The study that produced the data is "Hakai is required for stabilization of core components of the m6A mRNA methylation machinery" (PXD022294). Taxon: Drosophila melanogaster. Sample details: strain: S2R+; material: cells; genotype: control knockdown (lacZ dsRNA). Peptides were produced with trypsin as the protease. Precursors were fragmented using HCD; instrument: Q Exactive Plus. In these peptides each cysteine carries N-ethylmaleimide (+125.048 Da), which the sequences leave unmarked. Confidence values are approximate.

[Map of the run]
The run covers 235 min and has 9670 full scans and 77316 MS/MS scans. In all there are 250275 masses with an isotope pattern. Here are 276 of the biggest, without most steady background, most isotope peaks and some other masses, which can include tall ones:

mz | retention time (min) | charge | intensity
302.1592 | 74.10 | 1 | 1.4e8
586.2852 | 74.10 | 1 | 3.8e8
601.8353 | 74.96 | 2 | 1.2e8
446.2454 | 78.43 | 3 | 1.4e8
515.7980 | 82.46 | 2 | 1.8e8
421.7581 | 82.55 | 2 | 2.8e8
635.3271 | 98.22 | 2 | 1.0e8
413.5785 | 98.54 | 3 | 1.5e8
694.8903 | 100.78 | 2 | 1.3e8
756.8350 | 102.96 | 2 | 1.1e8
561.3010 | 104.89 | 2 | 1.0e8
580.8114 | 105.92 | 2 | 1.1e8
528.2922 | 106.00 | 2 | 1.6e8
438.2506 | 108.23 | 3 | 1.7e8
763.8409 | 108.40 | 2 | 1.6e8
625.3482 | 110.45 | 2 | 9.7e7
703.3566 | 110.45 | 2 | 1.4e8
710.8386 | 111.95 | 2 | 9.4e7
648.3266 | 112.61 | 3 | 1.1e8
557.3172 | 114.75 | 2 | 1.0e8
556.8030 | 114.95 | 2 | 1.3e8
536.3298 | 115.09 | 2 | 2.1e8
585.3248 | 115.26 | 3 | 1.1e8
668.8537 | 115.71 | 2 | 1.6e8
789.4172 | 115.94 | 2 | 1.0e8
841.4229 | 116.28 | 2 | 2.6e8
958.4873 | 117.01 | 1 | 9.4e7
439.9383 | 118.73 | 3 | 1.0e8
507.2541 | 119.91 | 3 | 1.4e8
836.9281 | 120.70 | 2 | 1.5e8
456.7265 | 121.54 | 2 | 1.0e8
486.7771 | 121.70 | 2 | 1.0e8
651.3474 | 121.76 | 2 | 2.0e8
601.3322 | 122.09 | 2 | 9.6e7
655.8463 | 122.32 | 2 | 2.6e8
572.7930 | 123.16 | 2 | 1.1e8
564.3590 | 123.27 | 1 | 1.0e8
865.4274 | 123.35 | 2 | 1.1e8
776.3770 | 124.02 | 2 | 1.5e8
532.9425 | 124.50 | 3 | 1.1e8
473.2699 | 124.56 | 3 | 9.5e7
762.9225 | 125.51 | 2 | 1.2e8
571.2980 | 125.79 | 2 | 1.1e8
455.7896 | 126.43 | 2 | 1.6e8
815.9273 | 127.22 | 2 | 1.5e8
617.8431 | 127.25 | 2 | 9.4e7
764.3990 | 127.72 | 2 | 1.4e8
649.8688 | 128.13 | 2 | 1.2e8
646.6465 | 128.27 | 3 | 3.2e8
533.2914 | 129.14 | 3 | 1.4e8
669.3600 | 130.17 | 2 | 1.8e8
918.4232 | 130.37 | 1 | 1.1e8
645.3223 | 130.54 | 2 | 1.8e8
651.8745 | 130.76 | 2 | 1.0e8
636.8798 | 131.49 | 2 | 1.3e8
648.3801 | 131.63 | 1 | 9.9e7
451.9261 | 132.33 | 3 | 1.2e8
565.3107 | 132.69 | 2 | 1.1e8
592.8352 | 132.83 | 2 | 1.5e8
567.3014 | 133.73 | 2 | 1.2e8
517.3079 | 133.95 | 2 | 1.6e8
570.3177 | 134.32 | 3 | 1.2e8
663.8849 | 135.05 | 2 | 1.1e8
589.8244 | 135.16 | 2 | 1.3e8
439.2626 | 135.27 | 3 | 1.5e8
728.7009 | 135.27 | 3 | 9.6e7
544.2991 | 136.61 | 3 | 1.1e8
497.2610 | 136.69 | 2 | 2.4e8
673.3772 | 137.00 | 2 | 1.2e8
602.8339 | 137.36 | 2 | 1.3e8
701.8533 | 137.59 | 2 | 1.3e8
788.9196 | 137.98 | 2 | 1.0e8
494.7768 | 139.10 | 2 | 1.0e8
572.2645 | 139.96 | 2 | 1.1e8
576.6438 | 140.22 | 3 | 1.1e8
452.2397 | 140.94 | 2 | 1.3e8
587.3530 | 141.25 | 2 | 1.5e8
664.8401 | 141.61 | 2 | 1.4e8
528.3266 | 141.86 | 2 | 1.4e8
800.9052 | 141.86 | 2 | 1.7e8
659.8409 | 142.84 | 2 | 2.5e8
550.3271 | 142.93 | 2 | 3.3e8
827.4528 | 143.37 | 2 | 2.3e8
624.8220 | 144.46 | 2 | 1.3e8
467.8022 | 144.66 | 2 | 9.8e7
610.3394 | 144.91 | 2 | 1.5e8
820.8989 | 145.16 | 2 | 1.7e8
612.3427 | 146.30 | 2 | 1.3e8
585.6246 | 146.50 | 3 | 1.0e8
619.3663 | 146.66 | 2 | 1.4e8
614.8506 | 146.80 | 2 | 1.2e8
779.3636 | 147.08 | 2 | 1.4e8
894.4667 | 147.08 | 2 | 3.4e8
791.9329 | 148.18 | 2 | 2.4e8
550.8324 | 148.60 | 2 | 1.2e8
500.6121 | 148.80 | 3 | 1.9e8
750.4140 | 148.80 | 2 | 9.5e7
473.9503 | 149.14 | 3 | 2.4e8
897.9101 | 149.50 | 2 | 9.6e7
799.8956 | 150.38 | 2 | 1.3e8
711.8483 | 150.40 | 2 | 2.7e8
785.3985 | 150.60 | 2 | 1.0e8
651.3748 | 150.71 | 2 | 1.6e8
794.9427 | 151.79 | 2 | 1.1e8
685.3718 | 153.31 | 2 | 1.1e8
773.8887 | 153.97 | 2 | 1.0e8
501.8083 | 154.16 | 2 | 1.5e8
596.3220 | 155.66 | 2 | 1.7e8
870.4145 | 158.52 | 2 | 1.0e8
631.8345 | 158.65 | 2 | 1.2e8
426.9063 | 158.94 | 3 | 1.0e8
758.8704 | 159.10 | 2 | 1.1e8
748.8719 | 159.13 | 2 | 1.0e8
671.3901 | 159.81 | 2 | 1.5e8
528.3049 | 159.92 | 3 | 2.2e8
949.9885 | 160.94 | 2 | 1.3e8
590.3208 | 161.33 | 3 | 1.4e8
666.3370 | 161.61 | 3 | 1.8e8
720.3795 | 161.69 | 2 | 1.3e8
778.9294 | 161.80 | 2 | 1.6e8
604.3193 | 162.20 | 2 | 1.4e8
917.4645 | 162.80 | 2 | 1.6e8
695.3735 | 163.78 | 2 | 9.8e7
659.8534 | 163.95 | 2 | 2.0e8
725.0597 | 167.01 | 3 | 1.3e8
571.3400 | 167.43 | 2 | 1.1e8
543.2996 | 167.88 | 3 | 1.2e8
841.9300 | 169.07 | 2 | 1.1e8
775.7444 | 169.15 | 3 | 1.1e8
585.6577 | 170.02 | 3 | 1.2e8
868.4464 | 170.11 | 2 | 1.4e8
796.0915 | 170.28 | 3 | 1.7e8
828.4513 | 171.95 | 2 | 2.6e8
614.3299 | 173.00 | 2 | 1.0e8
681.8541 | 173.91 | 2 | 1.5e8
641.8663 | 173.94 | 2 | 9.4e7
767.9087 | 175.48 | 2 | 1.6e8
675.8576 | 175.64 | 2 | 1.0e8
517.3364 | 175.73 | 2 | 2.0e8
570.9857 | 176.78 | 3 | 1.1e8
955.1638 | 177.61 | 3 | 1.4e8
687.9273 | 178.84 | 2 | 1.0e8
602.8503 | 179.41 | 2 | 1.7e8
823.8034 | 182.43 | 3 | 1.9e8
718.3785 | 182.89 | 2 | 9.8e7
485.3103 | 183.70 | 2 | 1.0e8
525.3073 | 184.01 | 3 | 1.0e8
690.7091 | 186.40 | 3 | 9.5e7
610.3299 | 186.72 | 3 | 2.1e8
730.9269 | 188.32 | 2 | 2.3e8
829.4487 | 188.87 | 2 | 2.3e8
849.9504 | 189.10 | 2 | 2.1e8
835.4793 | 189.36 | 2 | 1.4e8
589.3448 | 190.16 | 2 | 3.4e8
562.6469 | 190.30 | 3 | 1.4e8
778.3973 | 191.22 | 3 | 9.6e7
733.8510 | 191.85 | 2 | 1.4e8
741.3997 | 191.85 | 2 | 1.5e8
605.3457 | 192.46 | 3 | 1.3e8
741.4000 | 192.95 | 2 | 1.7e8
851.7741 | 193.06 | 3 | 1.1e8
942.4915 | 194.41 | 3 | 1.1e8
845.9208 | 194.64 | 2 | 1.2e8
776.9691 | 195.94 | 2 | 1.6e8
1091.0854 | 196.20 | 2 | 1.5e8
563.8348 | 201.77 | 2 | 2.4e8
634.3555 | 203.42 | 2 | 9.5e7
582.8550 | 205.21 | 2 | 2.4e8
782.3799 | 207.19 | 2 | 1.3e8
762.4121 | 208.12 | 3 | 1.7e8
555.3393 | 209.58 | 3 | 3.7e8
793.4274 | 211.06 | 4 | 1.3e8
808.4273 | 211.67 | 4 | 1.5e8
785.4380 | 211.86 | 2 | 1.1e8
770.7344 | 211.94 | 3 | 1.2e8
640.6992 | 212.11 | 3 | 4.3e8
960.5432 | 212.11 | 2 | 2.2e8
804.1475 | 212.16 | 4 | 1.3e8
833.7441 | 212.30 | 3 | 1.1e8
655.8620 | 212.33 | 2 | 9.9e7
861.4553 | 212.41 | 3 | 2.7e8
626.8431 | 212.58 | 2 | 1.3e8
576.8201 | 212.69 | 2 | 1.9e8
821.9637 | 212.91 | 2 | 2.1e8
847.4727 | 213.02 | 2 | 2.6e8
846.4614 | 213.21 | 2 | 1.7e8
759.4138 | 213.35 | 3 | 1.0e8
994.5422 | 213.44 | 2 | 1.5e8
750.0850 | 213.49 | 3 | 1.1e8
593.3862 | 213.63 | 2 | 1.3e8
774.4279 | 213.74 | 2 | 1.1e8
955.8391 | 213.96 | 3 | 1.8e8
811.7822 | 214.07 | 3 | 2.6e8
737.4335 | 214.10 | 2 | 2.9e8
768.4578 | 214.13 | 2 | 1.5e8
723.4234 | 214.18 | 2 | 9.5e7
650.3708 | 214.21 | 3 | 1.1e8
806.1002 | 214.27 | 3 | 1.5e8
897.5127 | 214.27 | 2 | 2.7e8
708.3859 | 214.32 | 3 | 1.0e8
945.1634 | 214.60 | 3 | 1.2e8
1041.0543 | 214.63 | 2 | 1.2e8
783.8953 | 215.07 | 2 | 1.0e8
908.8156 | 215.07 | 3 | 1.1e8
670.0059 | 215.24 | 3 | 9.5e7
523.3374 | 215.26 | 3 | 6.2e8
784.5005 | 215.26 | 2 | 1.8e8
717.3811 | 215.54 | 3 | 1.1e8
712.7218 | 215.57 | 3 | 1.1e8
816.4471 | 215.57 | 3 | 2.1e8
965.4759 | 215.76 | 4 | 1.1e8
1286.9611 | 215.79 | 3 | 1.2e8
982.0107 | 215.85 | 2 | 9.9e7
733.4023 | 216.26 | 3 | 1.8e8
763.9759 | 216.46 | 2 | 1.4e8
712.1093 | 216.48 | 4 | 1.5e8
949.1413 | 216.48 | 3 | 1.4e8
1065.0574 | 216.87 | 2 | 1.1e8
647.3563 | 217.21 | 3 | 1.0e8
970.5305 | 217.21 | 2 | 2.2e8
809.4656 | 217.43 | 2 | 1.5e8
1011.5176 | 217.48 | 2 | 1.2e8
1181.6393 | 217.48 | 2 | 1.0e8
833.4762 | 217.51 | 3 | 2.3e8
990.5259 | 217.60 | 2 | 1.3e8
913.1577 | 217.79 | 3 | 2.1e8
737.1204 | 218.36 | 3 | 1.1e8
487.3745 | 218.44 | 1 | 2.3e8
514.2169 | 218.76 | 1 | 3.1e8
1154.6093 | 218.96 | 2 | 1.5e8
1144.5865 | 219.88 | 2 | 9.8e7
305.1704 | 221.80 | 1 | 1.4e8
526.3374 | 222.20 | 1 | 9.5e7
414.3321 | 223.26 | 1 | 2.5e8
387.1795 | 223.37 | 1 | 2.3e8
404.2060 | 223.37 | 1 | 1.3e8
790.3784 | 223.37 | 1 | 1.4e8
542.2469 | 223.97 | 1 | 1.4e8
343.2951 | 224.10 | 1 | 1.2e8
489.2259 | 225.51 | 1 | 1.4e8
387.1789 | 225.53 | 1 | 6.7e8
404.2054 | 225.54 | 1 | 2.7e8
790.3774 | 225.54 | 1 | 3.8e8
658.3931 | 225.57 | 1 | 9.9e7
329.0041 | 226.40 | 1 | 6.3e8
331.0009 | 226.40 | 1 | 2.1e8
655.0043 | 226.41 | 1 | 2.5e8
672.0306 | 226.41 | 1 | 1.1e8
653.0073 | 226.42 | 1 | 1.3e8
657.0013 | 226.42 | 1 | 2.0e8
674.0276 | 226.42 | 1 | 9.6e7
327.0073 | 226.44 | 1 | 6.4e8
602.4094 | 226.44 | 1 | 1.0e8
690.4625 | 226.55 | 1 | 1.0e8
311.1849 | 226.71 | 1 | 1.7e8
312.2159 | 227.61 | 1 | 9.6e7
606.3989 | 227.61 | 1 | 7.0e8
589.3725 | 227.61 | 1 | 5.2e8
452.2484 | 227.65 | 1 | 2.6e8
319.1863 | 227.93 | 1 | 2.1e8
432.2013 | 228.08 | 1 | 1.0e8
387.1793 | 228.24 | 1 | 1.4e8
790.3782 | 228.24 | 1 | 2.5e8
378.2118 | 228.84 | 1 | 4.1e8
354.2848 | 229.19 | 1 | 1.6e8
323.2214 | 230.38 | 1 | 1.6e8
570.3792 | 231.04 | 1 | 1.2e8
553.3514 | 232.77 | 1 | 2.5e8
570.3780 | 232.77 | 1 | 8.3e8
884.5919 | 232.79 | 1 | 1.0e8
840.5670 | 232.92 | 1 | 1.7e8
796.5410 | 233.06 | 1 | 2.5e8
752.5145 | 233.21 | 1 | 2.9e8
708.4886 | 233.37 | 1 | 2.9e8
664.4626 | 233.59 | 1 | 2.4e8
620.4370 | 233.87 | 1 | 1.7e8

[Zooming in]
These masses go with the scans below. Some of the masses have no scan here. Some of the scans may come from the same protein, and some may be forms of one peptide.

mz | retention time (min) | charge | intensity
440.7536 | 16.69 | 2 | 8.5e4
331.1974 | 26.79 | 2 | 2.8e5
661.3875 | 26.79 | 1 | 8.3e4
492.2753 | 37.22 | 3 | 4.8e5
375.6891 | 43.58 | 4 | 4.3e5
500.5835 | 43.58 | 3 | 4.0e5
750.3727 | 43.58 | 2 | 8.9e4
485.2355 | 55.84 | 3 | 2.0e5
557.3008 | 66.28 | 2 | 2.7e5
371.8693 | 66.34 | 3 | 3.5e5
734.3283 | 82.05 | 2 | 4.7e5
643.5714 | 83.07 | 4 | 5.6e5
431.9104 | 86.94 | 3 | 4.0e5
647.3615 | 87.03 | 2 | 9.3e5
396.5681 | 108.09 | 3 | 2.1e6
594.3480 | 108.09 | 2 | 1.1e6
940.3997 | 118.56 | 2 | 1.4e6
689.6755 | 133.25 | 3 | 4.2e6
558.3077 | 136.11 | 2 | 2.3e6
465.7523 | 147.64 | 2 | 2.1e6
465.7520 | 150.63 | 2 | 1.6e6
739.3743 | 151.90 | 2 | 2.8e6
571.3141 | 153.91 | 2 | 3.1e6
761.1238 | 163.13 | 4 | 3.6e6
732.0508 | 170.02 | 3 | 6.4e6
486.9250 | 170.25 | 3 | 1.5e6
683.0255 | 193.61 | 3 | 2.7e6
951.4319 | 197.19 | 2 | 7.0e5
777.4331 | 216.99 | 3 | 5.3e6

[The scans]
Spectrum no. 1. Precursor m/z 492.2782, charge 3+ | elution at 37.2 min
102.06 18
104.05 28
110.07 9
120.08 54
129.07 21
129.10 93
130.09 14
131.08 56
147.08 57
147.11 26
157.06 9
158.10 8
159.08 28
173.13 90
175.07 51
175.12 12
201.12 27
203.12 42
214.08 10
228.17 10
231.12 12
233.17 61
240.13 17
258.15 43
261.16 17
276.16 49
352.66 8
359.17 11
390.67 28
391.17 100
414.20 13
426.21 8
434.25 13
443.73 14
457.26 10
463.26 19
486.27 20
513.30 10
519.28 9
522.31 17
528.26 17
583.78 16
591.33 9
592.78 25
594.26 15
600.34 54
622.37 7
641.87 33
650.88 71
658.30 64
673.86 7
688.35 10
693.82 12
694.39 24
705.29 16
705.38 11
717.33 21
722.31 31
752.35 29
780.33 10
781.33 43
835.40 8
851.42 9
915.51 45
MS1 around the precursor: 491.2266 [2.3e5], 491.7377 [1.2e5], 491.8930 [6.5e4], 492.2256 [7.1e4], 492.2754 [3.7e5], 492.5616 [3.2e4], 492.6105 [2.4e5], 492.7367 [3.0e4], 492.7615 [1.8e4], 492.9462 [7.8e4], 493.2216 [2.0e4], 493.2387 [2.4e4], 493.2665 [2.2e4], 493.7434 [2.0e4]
Fragment ions: 129.10 -> y1-H2O, 650.88 -> y12^2, 147.08 -> a2, 600.34 -> b12^2, 175.07 -> b2, 276.16 -> y2, 915.51 -> y8, 258.15 -> y2-H2O, 641.87 -> y12-H2O^2, 147.11 -> y1, 694.39 -> y13^2, 486.27 -> parent-H2O^3, 463.26 -> y13^3, 102.06 -> imm. E, 522.31 -> y9^2, 130.09 -> y1-NH3, 434.25 -> y12^3, 414.20 -> b5-H2O, 705.38 -> y6, 513.30 -> y9-H2O^2, 688.35 -> y6-NH3, 214.08 -> b3-H2O, 591.33 -> b12-H2O^2, 157.06 -> b2-H2O, 519.28 -> y4, 622.37 -> y11^2
Peptide call: SSGTVKPISVKDEK
Reliability: 0.90

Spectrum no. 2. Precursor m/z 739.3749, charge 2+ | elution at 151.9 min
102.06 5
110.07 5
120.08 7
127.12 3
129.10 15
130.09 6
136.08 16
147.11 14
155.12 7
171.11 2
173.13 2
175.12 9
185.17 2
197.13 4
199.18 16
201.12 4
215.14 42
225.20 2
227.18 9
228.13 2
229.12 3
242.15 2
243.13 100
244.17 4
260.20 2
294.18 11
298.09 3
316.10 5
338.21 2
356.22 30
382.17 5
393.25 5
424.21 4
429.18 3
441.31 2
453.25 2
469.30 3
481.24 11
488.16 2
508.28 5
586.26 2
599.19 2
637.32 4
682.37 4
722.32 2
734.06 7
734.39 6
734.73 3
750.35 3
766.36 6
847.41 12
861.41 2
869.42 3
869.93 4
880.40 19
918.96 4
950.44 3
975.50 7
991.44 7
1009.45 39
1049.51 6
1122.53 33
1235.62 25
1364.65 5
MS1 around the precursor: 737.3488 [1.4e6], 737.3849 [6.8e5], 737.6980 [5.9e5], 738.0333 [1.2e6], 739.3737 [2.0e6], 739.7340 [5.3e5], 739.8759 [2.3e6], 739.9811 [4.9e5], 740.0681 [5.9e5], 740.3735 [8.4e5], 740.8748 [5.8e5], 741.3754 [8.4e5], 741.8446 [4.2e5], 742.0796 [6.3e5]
Fragment ions: 243.13 -> b2, 215.14 -> a2, 1009.45 -> y8, 1122.53 -> y9, 356.22 -> b3, 1235.62 -> y10, 880.40 -> y7, 199.18 -> internal II-CO, 129.10 -> y1-H2O, 147.11 -> y1, 294.18 -> y2, 227.18 -> internal II, 120.08 -> imm. F, 991.44 -> y8-H2O, 130.09 -> y1-NH3, 766.36 -> y6, 393.25 -> y3, 508.28 -> y4, 1364.65 -> y11, 102.06 -> imm. E, 637.32 -> y5, 469.30 -> b4, 441.31 -> a4, 488.16 -> internal NEED, 338.21 -> b3-H2O
Peptide call: IEIIENEEDVFK
Reliability: 0.99

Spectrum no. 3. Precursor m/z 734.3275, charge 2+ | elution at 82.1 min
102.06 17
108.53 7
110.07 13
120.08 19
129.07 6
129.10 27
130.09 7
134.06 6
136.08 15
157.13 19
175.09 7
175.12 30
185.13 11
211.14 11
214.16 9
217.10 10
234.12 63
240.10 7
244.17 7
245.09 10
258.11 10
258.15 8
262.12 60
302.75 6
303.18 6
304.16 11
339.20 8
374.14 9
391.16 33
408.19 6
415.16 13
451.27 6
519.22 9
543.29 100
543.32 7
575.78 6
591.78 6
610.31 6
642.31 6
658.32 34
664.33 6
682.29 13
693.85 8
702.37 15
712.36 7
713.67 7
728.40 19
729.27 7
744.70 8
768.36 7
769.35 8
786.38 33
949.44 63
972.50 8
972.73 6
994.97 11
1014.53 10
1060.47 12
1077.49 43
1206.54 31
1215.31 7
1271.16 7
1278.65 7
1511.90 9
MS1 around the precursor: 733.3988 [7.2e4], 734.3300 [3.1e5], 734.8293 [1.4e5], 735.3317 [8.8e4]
Fragment ions: 543.29 -> y5, 949.44 -> y8, 234.12 -> a2, 262.12 -> b2, 1077.49 -> y9, 658.32 -> y6, 786.38 -> y7, 391.16 -> b3, 1206.54 -> y10, 175.12 -> y1, 120.08 -> imm. F, 102.06 -> imm. E, 136.08 -> imm. Y, 682.29 -> b5, 1060.47 -> y9-NH3, 304.16 -> y2, 258.11 -> internal EQ, 245.09 -> b2-NH3, 519.22 -> b4, 374.14 -> b3-NH3, 769.35 -> y7-NH3, 768.36 -> y7-H2O, 240.10 -> internal EQ-H2O
Peptide call: NFEQYQDPAAER
Reliability: 0.99

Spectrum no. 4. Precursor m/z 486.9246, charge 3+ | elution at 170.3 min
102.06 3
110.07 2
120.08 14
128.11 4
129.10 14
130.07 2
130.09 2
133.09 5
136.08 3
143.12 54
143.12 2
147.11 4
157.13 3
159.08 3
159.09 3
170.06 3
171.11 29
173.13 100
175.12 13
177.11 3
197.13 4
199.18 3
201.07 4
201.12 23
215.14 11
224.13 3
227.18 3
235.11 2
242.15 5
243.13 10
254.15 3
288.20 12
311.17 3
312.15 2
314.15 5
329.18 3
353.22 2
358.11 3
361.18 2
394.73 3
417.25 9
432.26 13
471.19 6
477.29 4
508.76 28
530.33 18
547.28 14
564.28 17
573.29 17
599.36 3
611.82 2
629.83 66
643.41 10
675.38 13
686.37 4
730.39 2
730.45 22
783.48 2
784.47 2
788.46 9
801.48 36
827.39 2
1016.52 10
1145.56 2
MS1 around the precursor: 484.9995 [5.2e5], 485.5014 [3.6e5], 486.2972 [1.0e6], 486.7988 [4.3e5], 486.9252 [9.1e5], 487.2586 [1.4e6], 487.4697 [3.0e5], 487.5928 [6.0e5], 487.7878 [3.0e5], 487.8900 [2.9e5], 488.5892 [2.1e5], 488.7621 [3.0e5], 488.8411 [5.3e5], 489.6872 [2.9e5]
Fragment ions: 173.13 -> a2, 629.83 -> y10^2, 143.12 -> internal GL-CO, 171.11 -> internal GL, 508.76 -> y8^2, 201.12 -> b2, 573.29 -> y9^2, 564.28 -> y9-H2O^2, 547.28 -> y5, 675.38 -> y6, 432.26 -> y4, 175.12 -> y1, 288.20 -> y2, 215.14 -> internal LE-CO, 1016.52 -> y8, 243.13 -> internal LE, 788.46 -> y7, 471.19 -> internal LEC, 686.37 -> y11^2, 199.18 -> internal LL-CO, 394.73 -> y7^2, 102.06 -> imm. E, 227.18 -> internal LL, 358.11 -> internal EC, 1145.56 -> y9
Peptide call: SLLECLKDSGLR
Reliability: 0.99

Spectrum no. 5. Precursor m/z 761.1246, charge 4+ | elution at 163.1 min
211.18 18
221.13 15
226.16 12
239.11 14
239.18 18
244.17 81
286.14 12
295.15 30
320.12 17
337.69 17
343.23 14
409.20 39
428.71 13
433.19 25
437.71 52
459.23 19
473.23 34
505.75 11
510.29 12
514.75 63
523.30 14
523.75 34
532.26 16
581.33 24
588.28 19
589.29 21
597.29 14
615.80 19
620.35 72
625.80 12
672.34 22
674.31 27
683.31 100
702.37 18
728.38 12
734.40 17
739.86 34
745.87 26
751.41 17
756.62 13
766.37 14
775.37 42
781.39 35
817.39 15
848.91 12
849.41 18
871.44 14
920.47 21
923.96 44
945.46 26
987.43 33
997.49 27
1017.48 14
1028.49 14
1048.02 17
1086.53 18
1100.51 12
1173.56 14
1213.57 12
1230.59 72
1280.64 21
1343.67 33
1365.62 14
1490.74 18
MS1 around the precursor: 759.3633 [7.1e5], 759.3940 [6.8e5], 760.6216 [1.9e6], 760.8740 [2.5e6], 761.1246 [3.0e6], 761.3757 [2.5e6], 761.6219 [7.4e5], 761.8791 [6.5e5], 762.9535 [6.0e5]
Fragment ions: 683.31 -> b14^2, 244.17 -> y2, 1230.59 -> y11, 514.75 -> b11-H2O^2, 437.71 -> b9^2, 923.96 -> y17^2, 775.37 -> b16^2, 409.20 -> b8^2, 781.39 -> y14^2, 739.86 -> b15^2, 523.75 -> b11^2, 473.23 -> b10^2, 1343.67 -> y12, 295.15 -> b6^2, 997.49 -> y18^2, 674.31 -> b14-H2O^2, 745.87 -> y13^2, 945.46 -> b10, 433.19 -> b4, 672.34 -> y12^2, 589.29 -> b6, 588.28 -> b12-H2O^2, 615.80 -> y11^2, 1490.74 -> y13, 1086.53 -> y9, 702.37 -> b7, 849.41 -> b17^2+i, 1048.02 -> y19^2, 320.12 -> internal FGD, 532.26 -> b5, 817.39 -> b8, 871.44 -> y7, 1173.56 -> y10, 1365.62 -> b14, 766.37 -> b16-H2O^2, 239.11 -> b2, 343.23 -> y3, 1028.49 -> b11-H2O, 597.29 -> b12^2, 428.71 -> b9-H2O^2, 226.16 -> y2-H2O, 848.91 -> b17^2, 625.80 -> b13^2, 286.14 -> b6-H2O^2, 1213.57 -> y11-NH3
Peptide call: HTGHVGIDGATFGDIAFLGSSQNYNHVPK picked at isotope +2
Reliability: 0.99

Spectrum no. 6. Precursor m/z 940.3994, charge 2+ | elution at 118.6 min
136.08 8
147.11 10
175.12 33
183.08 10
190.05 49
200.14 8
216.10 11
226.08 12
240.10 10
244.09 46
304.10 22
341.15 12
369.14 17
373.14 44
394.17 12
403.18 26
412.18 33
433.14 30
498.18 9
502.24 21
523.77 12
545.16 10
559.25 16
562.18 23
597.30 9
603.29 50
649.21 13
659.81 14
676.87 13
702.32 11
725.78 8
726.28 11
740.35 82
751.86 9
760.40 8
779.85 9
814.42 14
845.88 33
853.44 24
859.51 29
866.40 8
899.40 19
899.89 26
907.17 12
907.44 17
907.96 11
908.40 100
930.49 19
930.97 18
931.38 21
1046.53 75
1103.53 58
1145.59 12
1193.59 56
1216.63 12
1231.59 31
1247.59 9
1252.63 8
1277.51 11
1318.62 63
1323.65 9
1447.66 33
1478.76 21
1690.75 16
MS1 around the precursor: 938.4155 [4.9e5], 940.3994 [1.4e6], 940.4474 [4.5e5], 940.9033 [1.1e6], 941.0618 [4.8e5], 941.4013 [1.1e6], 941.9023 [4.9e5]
Fragment ions: 908.40 -> parent-CH4SO^2, 740.35 -> y5, 1318.62 -> y10, 1103.53 -> y8, 603.29 -> y4, 190.05 -> b1, 244.09 -> internal NE, 373.14 -> internal NEE, 845.88 -> y13^2, 175.12 -> y1, 1447.66 -> y11, 1231.59 -> y9, 433.14 -> b3, 403.18 -> y2, 853.44 -> y6, 562.18 -> b4, 304.10 -> b2, 502.24 -> y3, 369.14 -> b3-CH4SO, 1690.75 -> y13, 659.81 -> y10^2, 649.21 -> b5, 226.08 -> internal NE-H2O, 216.10 -> internal SQ, 1277.51 -> b10, 240.10 -> b2-CH4SO, 545.16 -> b4-NH3, 498.18 -> b4-CH4SO, 779.85 -> y12-H2O^2, 136.08 -> imm. Y
Peptide call: [+42.0106]-M[+15.9949]NEESQYSIHTVCR
Reliability: 0.99

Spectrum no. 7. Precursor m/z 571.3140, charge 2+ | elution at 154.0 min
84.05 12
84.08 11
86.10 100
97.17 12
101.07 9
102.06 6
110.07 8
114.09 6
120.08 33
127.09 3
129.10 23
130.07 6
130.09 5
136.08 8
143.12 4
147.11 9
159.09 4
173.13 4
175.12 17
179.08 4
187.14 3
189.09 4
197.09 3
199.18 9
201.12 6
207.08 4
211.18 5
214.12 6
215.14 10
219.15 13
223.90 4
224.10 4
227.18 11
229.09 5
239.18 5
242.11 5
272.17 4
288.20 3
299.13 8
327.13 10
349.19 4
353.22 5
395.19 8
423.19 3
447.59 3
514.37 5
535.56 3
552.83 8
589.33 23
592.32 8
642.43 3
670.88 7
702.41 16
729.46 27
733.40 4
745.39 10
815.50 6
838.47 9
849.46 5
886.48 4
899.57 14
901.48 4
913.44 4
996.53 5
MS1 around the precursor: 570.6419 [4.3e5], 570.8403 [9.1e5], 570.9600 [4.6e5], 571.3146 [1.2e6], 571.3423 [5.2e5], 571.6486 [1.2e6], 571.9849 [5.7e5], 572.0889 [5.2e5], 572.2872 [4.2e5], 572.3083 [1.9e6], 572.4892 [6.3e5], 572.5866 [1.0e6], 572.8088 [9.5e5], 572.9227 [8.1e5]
Fragment ions: 86.10 -> imm. L/I, 589.33 -> y5, 175.12 -> y1, 702.41 -> y6, 84.05 -> imm. Q-NH3, 327.13 -> b3, 101.07 -> imm. Q, 299.13 -> a3, 815.50 -> y7, 127.09 -> a1, 423.19 -> b4-NH3
Peptide call: [+26.0157]-QGDIISVLDR
Reliability: 0.35
Not ruled out: anything else [0.65]

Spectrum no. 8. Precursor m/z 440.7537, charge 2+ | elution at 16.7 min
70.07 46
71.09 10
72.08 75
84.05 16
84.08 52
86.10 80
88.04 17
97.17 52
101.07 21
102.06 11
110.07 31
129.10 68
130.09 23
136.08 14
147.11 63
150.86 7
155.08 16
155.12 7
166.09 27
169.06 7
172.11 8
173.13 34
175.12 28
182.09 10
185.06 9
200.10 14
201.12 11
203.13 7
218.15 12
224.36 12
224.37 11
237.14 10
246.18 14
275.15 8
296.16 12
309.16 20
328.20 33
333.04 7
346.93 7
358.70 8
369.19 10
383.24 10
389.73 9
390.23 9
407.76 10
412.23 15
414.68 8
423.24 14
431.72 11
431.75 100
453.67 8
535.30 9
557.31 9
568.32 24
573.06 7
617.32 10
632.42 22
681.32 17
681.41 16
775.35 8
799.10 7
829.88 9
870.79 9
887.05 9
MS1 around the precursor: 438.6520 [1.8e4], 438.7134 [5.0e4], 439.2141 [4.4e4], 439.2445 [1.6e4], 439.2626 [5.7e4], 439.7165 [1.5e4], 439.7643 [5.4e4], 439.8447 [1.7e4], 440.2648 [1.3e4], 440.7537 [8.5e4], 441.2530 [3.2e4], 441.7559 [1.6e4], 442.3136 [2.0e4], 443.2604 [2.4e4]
Fragment ions: 431.75 -> parent-H2O^2, 86.10 -> imm. L/I, 72.08 -> imm. V, 129.10 -> y1-H2O, 147.11 -> y1, 84.08 -> imm. K-NH3, 110.07 -> imm. H, 568.32 -> y5, 130.09 -> y1-NH3, 101.07 -> a1, 309.16 -> b6-H2O^2, 84.05 -> imm. Q-NH3, 681.41 -> y6, 200.10 -> b2, 246.18 -> y2, 296.16 -> b3-NH3, 383.24 -> y3, 617.32 -> b6-H2O, 237.14 -> internal HV, 182.09 -> b2-H2O, 358.70 -> b7-H2O^2, 172.11 -> a2
Peptide call: QALANHVK
Reliability: 0.85
Not ruled out: anything else [0.15]

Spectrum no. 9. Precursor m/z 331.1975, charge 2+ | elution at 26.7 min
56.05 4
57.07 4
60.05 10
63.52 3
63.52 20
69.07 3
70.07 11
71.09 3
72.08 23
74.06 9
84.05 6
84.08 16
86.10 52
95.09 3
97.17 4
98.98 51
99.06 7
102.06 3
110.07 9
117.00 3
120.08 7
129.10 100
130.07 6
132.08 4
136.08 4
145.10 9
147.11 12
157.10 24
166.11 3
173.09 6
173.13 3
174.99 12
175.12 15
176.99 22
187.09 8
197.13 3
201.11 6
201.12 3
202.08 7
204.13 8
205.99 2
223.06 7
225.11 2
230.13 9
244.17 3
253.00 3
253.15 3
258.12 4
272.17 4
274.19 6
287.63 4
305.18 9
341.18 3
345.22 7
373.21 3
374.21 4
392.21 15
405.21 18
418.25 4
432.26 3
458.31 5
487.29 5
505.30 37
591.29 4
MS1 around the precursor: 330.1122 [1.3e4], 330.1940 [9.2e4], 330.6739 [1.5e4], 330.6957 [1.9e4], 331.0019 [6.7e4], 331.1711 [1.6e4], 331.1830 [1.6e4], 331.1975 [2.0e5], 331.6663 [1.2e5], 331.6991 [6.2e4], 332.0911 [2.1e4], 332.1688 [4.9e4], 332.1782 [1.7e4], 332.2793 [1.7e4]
Fragment ions: 129.10 -> a2, 86.10 -> imm. L/I, 505.30 -> y5, 157.10 -> b2, 72.08 -> imm. V, 84.08 -> imm. K-NH3, 392.21 -> y4, 147.11 -> y1, 60.05 -> imm. S, 74.06 -> imm. T, 305.18 -> y3, 204.13 -> y2, 487.29 -> y5-H2O, 253.15 -> y5^2, 201.12 -> internal LS, 173.13 -> internal LS-CO
Peptide call: GVLSTGK
Reliability: 0.98

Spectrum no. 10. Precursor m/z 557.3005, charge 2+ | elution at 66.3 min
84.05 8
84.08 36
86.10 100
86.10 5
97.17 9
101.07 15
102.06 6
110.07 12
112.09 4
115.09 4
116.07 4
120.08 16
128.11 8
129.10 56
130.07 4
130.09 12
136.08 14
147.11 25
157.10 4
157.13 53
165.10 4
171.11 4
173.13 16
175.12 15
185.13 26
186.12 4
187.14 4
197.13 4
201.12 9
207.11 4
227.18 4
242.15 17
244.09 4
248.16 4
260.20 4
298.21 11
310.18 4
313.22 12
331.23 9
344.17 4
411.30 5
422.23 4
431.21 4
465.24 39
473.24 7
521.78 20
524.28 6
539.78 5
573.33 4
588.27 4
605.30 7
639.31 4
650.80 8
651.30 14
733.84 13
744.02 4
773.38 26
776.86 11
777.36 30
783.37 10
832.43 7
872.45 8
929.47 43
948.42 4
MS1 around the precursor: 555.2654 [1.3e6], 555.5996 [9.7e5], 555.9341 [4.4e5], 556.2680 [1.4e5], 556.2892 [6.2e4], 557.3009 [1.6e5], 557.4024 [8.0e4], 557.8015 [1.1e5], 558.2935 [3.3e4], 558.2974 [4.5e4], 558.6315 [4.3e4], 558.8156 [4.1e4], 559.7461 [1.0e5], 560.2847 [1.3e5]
Fragment ions: 86.10 -> imm. L/I, 129.10 -> y1-H2O, 157.13 -> a2, 929.47 -> y8, 465.24 -> y8^2, 84.08 -> imm. K-NH3, 773.38 -> y6, 185.13 -> b2, 147.11 -> y1, 521.78 -> y9^2, 242.15 -> b3, 136.08 -> imm. Y, 130.09 -> y1-NH3, 872.45 -> y7, 473.24 -> y3, 171.11 -> internal LG, 588.27 -> y4, 157.10 -> internal GV, 310.18 -> y2, 186.12 -> internal GK
Peptide call: ALGVGKDYYK
Reliability: 0.99

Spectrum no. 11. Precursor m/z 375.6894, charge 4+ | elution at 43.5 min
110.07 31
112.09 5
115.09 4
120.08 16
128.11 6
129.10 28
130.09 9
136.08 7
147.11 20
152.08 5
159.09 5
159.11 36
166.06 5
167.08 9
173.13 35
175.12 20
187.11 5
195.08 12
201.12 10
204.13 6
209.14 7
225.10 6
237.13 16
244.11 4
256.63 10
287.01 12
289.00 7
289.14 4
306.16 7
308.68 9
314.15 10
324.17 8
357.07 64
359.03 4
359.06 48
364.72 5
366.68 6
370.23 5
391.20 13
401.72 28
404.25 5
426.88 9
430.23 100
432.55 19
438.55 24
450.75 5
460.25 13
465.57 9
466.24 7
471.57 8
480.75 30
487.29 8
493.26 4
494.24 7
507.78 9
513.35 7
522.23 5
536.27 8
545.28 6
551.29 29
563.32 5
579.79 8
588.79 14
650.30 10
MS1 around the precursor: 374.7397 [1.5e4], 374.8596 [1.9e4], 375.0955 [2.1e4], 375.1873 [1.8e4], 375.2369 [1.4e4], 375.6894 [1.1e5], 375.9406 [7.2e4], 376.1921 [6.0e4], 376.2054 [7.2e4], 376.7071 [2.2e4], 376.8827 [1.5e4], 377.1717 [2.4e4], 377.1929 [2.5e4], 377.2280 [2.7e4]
Fragment ions: 430.23 -> y7^2, 159.11 -> a2, 110.07 -> imm. H, 480.75 -> y8^2, 401.72 -> y6^2, 438.55 -> y11^3, 175.12 -> y1, 237.13 -> internal VH, 588.79 -> y10^2, 460.25 -> y4, 308.68 -> y5^2, 471.57 -> y12^3, 536.27 -> y9-H2O^2, 324.17 -> b3, 579.79 -> y10-H2O^2, 209.14 -> internal VH-CO, 306.16 -> b3-H2O, 225.10 -> internal HS, 545.28 -> y9^2, 112.09 -> imm. R-NH3, 522.23 -> b5-H2O, 159.09 -> imm. W, 187.11 -> b2, 244.11 -> internal GW
Peptide call: SVHSETGWRPTSR
Reliability: 0.99

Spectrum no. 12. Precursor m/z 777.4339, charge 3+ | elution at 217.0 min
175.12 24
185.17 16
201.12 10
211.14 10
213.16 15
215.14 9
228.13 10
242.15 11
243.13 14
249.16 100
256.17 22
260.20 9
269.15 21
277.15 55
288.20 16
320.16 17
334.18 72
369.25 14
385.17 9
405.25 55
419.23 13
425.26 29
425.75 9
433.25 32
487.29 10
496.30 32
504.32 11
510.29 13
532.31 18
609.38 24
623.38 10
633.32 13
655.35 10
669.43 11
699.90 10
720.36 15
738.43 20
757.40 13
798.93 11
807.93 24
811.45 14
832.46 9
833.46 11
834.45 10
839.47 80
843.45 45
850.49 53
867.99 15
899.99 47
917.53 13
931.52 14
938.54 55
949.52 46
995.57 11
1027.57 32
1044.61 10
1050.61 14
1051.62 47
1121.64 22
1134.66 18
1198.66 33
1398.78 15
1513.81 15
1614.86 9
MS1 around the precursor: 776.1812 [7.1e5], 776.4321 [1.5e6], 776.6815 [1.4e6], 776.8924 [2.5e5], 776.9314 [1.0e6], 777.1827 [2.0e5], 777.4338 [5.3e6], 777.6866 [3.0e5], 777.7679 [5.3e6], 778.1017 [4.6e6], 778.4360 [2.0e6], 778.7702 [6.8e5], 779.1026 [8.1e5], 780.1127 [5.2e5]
Fragment ions: 249.16 -> a2, 839.47 -> y7, 334.18 -> b3, 277.15 -> b2, 938.54 -> y8, 405.25 -> a4, 899.99 -> y16^2, 1051.62 -> y9, 949.52 -> y17^2, 843.45 -> y15^2, 1198.66 -> y10, 433.25 -> b4, 496.30 -> y4, 1027.57 -> y19^2, 425.26 -> y3, 807.93 -> y14^2, 175.12 -> y1, 609.38 -> y5, 256.17 -> internal GVV, 738.43 -> y6, 1134.66 -> y10-CH4SO, 532.31 -> b5, 320.16 -> internal YGV, 288.20 -> y2, 185.17 -> internal VL-CO, 1398.78 -> y12, 867.99 -> y16-CH4SO^2, 1513.81 -> y13, 213.16 -> internal VL, 243.13 -> internal EL, 369.25 -> internal GVVL, 811.45 -> y15-CH4SO^2, 917.53 -> y17-CH4SO^2, 757.40 -> y13^2, 419.23 -> internal YGVV, 504.32 -> a5, 798.93 -> y14-H2O^2, 995.57 -> y19-CH4SO^2, 699.90 -> y12^2, 834.45 -> y15-H2O^2, 201.12 -> internal SL, 1614.86 -> y14, 215.14 -> internal EL-CO
Peptide call: LYGVVLATDSLM[+15.9949]LVTELAHLR
Reliability: 0.99

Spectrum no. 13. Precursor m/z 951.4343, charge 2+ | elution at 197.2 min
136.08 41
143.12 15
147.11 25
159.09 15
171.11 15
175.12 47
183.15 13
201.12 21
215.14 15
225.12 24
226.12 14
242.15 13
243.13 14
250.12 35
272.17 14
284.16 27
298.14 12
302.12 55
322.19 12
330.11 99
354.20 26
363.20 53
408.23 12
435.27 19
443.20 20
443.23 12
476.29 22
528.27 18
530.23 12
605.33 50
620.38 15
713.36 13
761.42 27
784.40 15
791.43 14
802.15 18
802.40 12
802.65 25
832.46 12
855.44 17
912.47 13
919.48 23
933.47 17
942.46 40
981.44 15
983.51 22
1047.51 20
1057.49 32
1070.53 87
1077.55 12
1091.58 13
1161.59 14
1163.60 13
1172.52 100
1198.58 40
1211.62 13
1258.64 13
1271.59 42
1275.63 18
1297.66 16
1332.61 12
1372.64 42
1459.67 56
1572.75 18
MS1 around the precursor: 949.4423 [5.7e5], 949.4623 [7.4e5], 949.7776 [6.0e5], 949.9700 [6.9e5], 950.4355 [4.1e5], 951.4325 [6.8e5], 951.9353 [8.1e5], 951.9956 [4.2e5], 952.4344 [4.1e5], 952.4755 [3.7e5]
Fragment ions: 1172.52 -> y10, 330.11 -> b2, 1459.67 -> y13, 302.12 -> a2, 175.12 -> y1, 1271.59 -> y11, 1372.64 -> y12, 136.08 -> imm. Y, 942.46 -> y8, 1057.49 -> y9, 201.12 -> internal LS, 443.20 -> b3, 435.27 -> y3, 1572.75 -> y14, 855.44 -> y7, 784.40 -> y6, 713.36 -> y5, 530.23 -> b4, 322.19 -> y2
Peptide call: TCLSTVDDSAAYDLFR
Reliability: 0.99

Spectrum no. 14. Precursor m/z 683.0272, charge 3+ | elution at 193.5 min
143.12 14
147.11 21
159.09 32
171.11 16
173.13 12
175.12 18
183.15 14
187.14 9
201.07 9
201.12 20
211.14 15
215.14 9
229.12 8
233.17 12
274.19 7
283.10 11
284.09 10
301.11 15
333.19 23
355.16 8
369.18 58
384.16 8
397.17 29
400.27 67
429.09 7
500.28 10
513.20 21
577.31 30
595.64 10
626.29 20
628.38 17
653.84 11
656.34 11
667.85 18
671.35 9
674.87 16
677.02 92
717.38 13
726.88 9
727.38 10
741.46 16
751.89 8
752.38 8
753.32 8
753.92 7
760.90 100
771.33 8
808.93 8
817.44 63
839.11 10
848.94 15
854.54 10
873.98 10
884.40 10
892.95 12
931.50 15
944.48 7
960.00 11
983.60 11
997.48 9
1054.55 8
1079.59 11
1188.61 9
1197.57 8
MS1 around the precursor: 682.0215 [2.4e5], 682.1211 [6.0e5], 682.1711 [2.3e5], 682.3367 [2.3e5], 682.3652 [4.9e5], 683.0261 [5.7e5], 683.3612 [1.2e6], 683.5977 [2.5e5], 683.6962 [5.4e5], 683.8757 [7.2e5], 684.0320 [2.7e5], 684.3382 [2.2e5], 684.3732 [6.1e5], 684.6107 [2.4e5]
Fragment ions: 760.90 -> y13^2, 677.02 -> parent-H2O^3, 817.44 -> y14^2, 159.09 -> imm. W, 577.31 -> y4, 397.17 -> b4-NH3, 333.19 -> y2, 147.11 -> y1, 201.12 -> internal IS, 667.85 -> y11^2, 848.94 -> b16-H2O^2, 931.50 -> y16^2, 301.11 -> b3, 717.38 -> y12^2, 173.13 -> internal IS-CO, 283.10 -> b3-H2O, 1079.59 -> b10-H2O, 960.00 -> y17^2, 727.38 -> b14-H2O^2+i, 284.09 -> b3-NH3, 873.98 -> y15^2, 726.88 -> b14-H2O^2, 752.38 -> y13-NH3^2, 751.89 -> y13-H2O^2, 808.93 -> y14-NH3^2, 229.12 -> internal DI
Peptide call: QGDIISVLDRNTGTPFWK
Reliability: 0.99

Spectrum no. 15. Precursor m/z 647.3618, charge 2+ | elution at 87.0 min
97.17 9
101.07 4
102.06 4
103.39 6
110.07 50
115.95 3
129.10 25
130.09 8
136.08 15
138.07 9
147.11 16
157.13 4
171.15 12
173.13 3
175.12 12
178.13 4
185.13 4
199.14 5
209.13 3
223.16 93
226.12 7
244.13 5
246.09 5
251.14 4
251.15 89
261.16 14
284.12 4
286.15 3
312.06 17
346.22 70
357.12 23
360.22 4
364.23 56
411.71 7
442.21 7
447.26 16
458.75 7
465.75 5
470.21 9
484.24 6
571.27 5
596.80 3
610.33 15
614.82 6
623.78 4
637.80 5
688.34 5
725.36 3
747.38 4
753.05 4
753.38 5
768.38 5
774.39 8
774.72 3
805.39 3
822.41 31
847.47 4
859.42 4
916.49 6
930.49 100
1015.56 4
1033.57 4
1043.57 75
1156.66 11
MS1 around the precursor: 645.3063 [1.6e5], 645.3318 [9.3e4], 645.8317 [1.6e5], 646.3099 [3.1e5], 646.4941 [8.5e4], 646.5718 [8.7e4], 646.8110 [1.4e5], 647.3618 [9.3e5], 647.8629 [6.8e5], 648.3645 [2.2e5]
Fragment ions: 930.49 -> y9, 223.16 -> a2, 251.15 -> b2, 1043.57 -> y10, 346.22 -> b3-H2O, 364.23 -> b3, 110.07 -> imm. H, 129.10 -> y1-H2O, 447.26 -> y4, 147.11 -> y1, 261.16 -> y2, 1156.66 -> y11, 130.09 -> y1-NH3, 458.75 -> b9-H2O^2, 484.24 -> internal PADSI, 916.49 -> b9-H2O, 244.13 -> y2-NH3, 465.75 -> y9^2, 571.27 -> internal PADSIS, 284.12 -> internal PAD, 360.22 -> y3, 847.47 -> b8, 1015.56 -> b10-H2O, 1033.57 -> b10
Peptide call: HIIPADSISVNK
Reliability: 0.99

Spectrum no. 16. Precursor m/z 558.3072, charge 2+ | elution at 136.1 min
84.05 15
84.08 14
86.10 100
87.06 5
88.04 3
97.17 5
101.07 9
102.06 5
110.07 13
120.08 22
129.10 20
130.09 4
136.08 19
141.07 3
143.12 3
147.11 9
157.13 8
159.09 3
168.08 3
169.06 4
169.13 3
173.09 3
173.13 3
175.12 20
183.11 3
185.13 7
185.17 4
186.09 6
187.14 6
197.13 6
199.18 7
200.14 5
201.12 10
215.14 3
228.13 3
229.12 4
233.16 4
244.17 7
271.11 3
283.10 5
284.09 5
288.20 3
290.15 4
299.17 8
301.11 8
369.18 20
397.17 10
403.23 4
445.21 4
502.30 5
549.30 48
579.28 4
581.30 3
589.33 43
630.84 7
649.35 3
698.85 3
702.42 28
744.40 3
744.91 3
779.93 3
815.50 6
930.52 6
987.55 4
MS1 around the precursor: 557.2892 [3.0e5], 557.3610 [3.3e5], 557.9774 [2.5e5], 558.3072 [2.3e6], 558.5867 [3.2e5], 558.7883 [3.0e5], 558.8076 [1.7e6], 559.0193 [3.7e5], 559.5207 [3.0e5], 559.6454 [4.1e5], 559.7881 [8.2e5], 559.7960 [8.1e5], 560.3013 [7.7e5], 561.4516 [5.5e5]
Fragment ions: 86.10 -> imm. L/I, 549.30 -> parent-H2O^2, 589.33 -> y5, 702.42 -> y6, 175.12 -> y1, 84.05 -> imm. Q-NH3, 397.17 -> b4-NH3, 201.12 -> internal IS, 101.07 -> a1, 301.11 -> b3, 186.09 -> b2, 930.52 -> y8, 815.50 -> y7, 502.30 -> y4, 284.09 -> b3-NH3, 283.10 -> b3-H2O, 290.15 -> y2, 403.23 -> y3, 987.55 -> y9, 229.12 -> internal DI, 169.06 -> b2-NH3, 88.04 -> imm. D, 173.13 -> internal IS-CO, 168.08 -> b2-H2O, 183.11 -> internal IS-H2O
Peptide call: QGDIISVLDR
Reliability: 0.99

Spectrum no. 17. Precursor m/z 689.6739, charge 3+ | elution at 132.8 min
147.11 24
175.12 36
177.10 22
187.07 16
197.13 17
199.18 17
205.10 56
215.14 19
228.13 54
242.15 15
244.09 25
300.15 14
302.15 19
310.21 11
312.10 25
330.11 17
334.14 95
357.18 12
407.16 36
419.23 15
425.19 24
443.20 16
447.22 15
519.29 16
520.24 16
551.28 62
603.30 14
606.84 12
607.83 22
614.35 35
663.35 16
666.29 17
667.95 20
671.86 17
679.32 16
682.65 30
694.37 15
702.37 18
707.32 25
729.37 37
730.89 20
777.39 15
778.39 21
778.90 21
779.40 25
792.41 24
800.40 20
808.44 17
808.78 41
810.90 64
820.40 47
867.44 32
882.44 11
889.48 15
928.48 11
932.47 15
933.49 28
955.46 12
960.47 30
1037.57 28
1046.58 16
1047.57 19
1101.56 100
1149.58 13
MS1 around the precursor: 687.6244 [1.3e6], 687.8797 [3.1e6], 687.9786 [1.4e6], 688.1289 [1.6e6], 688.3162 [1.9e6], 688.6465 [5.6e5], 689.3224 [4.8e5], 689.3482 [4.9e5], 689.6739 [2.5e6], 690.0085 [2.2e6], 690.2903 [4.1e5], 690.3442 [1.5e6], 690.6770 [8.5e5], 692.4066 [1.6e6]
Fragment ions: 1101.56 -> y9, 334.14 -> b3, 810.90 -> y13^2, 551.28 -> y9^2, 205.10 -> b2, 729.37 -> y12^2, 407.16 -> internal YDQ, 614.35 -> y5, 867.44 -> y14^2, 960.47 -> y16^2, 1037.57 -> y9-CH4SO, 779.40 -> y13-CH4SO^2+i, 147.11 -> y1, 177.10 -> a2, 607.83 -> y10^2, 778.90 -> y13-CH4SO^2, 671.86 -> y11^2, 520.24 -> internal IYDQ, 663.35 -> y11-NH3^2, 519.29 -> y9-CH4SO^2, 419.23 -> a4, 889.48 -> y7, 447.22 -> b4, 300.15 -> internal GEI, 357.18 -> internal DQL, 928.48 -> y16-CH4SO^2
Peptide call: FGEIYDQLPDM[+15.9949]KPEQLK
Reliability: 0.99

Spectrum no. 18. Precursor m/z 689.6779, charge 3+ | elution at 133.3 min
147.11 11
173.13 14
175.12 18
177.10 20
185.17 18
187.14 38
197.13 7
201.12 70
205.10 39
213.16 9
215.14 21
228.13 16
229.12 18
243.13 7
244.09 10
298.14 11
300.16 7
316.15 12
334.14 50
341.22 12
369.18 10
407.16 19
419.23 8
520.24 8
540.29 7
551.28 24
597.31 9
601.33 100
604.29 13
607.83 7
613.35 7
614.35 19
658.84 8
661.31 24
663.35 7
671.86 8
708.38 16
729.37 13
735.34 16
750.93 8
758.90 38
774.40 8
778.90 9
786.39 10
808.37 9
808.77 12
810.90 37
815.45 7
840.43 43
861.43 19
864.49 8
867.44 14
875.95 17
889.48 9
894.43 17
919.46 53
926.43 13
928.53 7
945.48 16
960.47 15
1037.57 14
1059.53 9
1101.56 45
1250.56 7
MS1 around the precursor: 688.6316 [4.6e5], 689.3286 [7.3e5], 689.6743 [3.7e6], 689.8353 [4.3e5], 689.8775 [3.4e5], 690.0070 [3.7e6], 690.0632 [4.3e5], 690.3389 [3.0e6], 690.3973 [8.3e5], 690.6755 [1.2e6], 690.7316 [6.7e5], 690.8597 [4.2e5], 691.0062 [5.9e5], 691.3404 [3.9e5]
Same precursor as scan 17 and at about the same time. Shared peaks include scan 17's y9, y9^2, y10^2, y11^2, y12^2, y13^2, y14^2 and y16^2.
Fragment ions: 334.14 -> b3, 1101.56 -> y9, 205.10 -> b2, 810.90 -> y13^2, 551.28 -> y9^2, 177.10 -> a2, 407.16 -> internal YDQ, 614.35 -> y5, 960.47 -> y16^2, 867.44 -> y14^2, 1037.57 -> y9-CH4SO, 729.37 -> y12^2, 147.11 -> y1, 889.48 -> y7, 778.90 -> y13-CH4SO^2, 520.24 -> internal IYDQ, 671.86 -> y11^2, 300.16 -> internal GEI, 663.35 -> y11-NH3^2, 607.83 -> y10^2
Peptide call: FGEIYDQLPDM[+15.9949]KPEQLK
Reliability: 0.99

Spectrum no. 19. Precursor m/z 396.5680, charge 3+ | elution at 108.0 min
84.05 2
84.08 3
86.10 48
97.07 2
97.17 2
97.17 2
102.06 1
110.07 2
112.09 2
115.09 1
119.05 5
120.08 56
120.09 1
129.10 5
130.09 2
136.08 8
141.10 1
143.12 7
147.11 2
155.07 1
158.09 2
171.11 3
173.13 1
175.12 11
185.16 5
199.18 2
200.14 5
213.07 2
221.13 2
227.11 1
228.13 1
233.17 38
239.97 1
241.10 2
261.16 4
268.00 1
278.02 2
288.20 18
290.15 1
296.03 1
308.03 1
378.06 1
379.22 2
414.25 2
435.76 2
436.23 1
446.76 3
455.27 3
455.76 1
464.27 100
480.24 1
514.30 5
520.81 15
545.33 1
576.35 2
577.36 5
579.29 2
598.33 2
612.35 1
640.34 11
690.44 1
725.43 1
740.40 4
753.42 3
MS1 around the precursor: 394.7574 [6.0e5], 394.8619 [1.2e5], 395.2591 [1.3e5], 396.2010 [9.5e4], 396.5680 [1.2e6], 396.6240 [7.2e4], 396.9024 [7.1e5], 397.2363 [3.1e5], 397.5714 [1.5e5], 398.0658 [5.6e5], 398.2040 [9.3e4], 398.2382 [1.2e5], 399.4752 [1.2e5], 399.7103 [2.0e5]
Fragment ions: 464.27 -> y8^2, 120.08 -> imm. F, 86.10 -> imm. L/I, 233.17 -> a2, 288.20 -> y2, 520.81 -> y9^2, 175.12 -> y1, 143.12 -> internal IG-CO, 514.30 -> y4, 740.40 -> y6-NH3, 261.16 -> b2, 455.27 -> y8-H2O^2, 171.11 -> internal IG, 379.22 -> y6^2, 414.25 -> internal GLSR, 158.09 -> y1-NH3, 435.76 -> y7^2, 112.09 -> imm. R-NH3, 84.05 -> imm. E-H2O, 455.76 -> y8-NH3^2, 102.06 -> imm. E
Peptide call: FIGLSRPEIR
Reliability: 0.98

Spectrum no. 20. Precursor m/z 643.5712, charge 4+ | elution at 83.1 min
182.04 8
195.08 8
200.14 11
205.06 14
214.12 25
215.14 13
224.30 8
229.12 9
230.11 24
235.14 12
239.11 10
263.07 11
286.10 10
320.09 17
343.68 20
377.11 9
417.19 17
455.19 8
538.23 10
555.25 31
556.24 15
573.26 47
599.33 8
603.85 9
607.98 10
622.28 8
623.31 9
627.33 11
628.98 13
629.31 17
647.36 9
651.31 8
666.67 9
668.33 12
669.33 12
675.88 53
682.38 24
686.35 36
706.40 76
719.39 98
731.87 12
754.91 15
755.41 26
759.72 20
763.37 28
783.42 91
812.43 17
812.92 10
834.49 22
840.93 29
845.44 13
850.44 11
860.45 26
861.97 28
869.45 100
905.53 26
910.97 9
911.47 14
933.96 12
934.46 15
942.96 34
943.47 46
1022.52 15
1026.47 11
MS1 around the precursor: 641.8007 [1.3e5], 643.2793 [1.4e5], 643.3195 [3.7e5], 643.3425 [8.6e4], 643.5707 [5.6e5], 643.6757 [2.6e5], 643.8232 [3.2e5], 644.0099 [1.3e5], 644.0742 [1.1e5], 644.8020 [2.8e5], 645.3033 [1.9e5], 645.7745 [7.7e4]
Fragment ions: 869.45 -> y18^2, 719.39 -> y14^2, 783.42 -> y16^2, 706.40 -> y6, 675.88 -> y13^2, 573.26 -> b6, 943.47 -> y19^2+i, 686.35 -> b7, 942.96 -> y19^2, 555.25 -> b6-H2O, 840.93 -> y17^2, 905.53 -> y8, 755.41 -> y15^2+i, 860.45 -> y18-H2O^2, 230.11 -> b2, 834.49 -> y7, 320.09 -> internal M[+15.9949]GD, 629.31 -> y19^3+i, 754.91 -> y15^2, 934.46 -> y19-NH3^2, 556.24 -> b6-NH3, 911.47 -> y19-CH4SO^2+i, 205.06 -> internal M[+15.9949]G, 628.98 -> y19^3, 215.14 -> internal TI, 668.33 -> b7-H2O, 669.33 -> b7-NH3, 933.96 -> y19-H2O^2, 200.14 -> internal AK, 627.33 -> parent-CH4SO^4, 666.67 -> y20^3, 647.36 -> y12^2, 910.97 -> y19-CH4SO^2, 603.85 -> y11^2, 377.11 -> internal M[+15.9949]GDG
Peptide call: TQGTNALM[+15.9949]GDGASGSSTIAKPSPHLR picked at isotope +1
Reliability: 0.99

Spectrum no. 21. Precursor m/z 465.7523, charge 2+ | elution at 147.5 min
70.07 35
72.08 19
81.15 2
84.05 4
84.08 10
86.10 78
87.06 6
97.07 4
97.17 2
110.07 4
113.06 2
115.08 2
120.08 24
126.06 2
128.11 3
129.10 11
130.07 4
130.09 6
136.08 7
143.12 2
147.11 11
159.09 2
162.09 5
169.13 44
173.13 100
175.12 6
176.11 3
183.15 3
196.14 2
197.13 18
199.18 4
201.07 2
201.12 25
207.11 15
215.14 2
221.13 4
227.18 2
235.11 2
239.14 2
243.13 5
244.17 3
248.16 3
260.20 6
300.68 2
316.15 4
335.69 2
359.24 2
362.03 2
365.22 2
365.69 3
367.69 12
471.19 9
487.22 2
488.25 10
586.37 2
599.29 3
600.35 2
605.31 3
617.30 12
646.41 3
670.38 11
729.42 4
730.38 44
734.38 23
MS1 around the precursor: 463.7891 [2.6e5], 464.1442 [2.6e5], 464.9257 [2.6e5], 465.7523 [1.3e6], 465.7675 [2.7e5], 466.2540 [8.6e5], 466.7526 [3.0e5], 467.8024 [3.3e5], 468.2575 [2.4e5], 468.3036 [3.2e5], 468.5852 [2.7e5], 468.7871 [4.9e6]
Relative to scan 4, the neutral mass is about 528.26 Da lighter. The peaks in common include that scan's b2. Shifted by that mass, divided by the ion's charge: scan 4's y6 to 147.11 (y1 here), y7 to 260.20 (y2 here), y8 to 488.25 (y3 here), y9 to 617.30 (y4 here), y10^2 to 365.69 (y5^2 here).
Fragment ions: 173.13 -> a2, 86.10 -> imm. L/I, 730.38 -> y5, 201.12 -> b2, 617.30 -> y4, 147.11 -> y1, 129.10 -> y1-H2O, 84.08 -> imm. K-NH3, 488.25 -> y3, 471.19 -> internal LEC, 130.09 -> y1-NH3, 260.20 -> y2, 243.13 -> internal LE, 199.18 -> internal LL-CO, 84.05 -> imm. E-H2O, 599.29 -> y4-H2O, 365.69 -> y5^2, 215.14 -> internal LE-CO, 227.18 -> internal LL
Peptide call: SLLECLK
Reliability: 0.98

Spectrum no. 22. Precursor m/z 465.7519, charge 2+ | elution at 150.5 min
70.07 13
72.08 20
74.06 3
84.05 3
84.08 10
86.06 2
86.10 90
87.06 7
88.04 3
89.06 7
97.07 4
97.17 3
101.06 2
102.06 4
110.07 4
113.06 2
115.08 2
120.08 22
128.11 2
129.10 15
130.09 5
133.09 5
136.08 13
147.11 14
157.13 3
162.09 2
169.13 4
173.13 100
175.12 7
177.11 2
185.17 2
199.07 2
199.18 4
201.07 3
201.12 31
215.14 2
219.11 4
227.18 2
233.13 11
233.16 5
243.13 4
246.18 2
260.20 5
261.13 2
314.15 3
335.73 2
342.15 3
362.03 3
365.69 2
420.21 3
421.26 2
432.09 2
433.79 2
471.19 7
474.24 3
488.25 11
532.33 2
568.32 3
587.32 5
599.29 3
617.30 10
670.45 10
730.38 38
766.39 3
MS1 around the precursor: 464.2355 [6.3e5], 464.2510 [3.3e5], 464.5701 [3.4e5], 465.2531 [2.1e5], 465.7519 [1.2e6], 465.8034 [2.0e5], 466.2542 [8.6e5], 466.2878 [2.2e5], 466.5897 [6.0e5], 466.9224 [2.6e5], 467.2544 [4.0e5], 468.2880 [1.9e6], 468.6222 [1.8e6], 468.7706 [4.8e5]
Same precursor as scan 21, but 3 min later. The peaks in common include scan 21's b2, y1, y2, y3, y4, y5 and y5^2.
Fragment ions: 173.13 -> a2, 86.10 -> imm. L/I, 730.38 -> y5, 201.12 -> b2, 129.10 -> y1-H2O, 147.11 -> y1, 488.25 -> y3, 84.08 -> imm. K-NH3, 617.30 -> y4, 471.19 -> internal LEC, 260.20 -> y2, 130.09 -> y1-NH3, 199.18 -> internal LL-CO, 243.13 -> internal LE, 102.06 -> imm. E, 84.05 -> imm. E-H2O, 766.39 -> b6-H2O, 342.15 -> internal CL, 599.29 -> y4-H2O, 314.15 -> internal CL-CO, 215.14 -> internal LE-CO, 227.18 -> internal LL, 365.69 -> y5^2
Peptide call: SLLECLK
Reliability: 0.99

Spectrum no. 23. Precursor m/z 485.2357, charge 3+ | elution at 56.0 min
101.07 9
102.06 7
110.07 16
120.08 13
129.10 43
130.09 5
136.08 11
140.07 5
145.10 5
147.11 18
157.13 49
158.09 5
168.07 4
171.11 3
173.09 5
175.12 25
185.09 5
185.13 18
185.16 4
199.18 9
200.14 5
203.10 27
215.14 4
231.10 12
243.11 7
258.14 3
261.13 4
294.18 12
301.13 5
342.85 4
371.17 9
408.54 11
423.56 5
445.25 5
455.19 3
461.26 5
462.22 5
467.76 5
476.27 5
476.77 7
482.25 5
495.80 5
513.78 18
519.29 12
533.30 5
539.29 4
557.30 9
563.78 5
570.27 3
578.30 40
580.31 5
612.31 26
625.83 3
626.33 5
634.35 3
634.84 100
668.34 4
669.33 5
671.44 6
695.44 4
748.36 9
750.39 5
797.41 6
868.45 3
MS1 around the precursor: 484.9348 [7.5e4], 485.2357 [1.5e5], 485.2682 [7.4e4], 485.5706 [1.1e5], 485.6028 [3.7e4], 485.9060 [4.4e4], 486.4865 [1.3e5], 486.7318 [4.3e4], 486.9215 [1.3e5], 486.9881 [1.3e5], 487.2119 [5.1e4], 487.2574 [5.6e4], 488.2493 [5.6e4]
Fragment ions: 129.10 -> y1-H2O, 203.10 -> a2, 612.31 -> y10^2, 147.11 -> y1, 120.08 -> imm. F, 231.10 -> b2, 294.18 -> y2, 408.54 -> y10^3, 101.07 -> imm. Q, 748.36 -> y6, 102.06 -> imm. E, 580.31 -> y10-CH4SO^2, 482.25 -> y8^2, 130.09 -> y1-NH3
Peptide call: TEM[+15.9949]ISKPQNDFK
Reliability: 0.45
Not ruled out: TEPTNEIVHEER [0.20]; anything else [0.35]
The evidence is split between these peptides.

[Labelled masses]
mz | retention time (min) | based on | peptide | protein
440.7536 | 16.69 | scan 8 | QALANHVK | D19B
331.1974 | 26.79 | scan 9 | GVLSTGK | Ack-like
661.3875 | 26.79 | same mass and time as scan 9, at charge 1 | GVLSTGK | Ack-like
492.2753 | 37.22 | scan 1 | SSGTVKPISVKDEK | Ack-like
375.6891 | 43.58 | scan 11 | SVHSETGWRPTSR | Ack-like
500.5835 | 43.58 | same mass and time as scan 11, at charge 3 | SVHSETGWRPTSR | Ack-like
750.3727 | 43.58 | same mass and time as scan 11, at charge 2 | SVHSETGWRPTSR | Ack-like
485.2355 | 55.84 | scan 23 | TEM[+15.9949]ISKPQNDFK (only a guess) | Ack-like, if the peptide is right
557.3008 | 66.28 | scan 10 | ALGVGKDYYK | Ack-like
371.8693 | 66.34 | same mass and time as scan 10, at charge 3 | ALGVGKDYYK | Ack-like
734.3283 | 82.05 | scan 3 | NFEQYQDPAAER | D19B
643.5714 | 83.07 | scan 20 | TQGTNALM[+15.9949]GDGASGSSTIAKPSPHLR picked at isotope +1 | D19B
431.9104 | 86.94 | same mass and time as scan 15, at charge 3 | HIIPADSISVNK | Ack-like
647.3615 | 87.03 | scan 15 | HIIPADSISVNK | Ack-like
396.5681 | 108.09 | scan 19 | FIGLSRPEIR | Ack-like
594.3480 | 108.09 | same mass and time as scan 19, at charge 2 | FIGLSRPEIR | Ack-like
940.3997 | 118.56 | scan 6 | [+42.0106]-M[+15.9949]NEESQYSIHTVCR | D19B
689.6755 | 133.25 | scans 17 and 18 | FGEIYDQLPDM[+15.9949]KPEQLK | Ack-like
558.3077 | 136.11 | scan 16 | QGDIISVLDR | Ack-like
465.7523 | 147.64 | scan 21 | SLLECLK | Ack-like
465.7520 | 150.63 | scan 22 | SLLECLK | Ack-like
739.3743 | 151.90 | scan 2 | IEIIENEEDVFK | D19B
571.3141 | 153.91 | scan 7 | [+26.0157]-QGDIISVLDR (only a guess) | Ack-like, if the peptide is right
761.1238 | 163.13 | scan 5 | HTGHVGIDGATFGDIAFLGSSQNYNHVPK picked at isotope +2 | Ack-like
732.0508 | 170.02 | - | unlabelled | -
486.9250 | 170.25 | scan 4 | SLLECLKDSGLR | Ack-like
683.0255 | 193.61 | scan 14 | QGDIISVLDRNTGTPFWK | Ack-like
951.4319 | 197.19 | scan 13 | TCLSTVDDSAAYDLFR | D19B
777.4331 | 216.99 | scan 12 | LYGVVLATDSLM[+15.9949]LVTELAHLR | Ack-like

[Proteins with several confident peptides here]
- Scans 1, 4, 5, 9, 10, 11, 12, 14, 15, 16, 17, 18, 19, 21 and 22: 13 peptides of Activated Cdc42 kinase-like (Ack-like, Q9I7F7). These scans cover residues 46-55, 126-137, 196-228, 284-293, 389-405, 422-446, 497-525, 630-642 and 735-748 of its 1337 residues. Scans 7 and 23 may belong here too.
- Scans 2, 3, 6, 8, 13 and 20: 6 peptides of D19B (D19B, O18387). These scans cover residues 1-30, 126-137, 445-452, 519-544 and 694-705 of its 774 residues.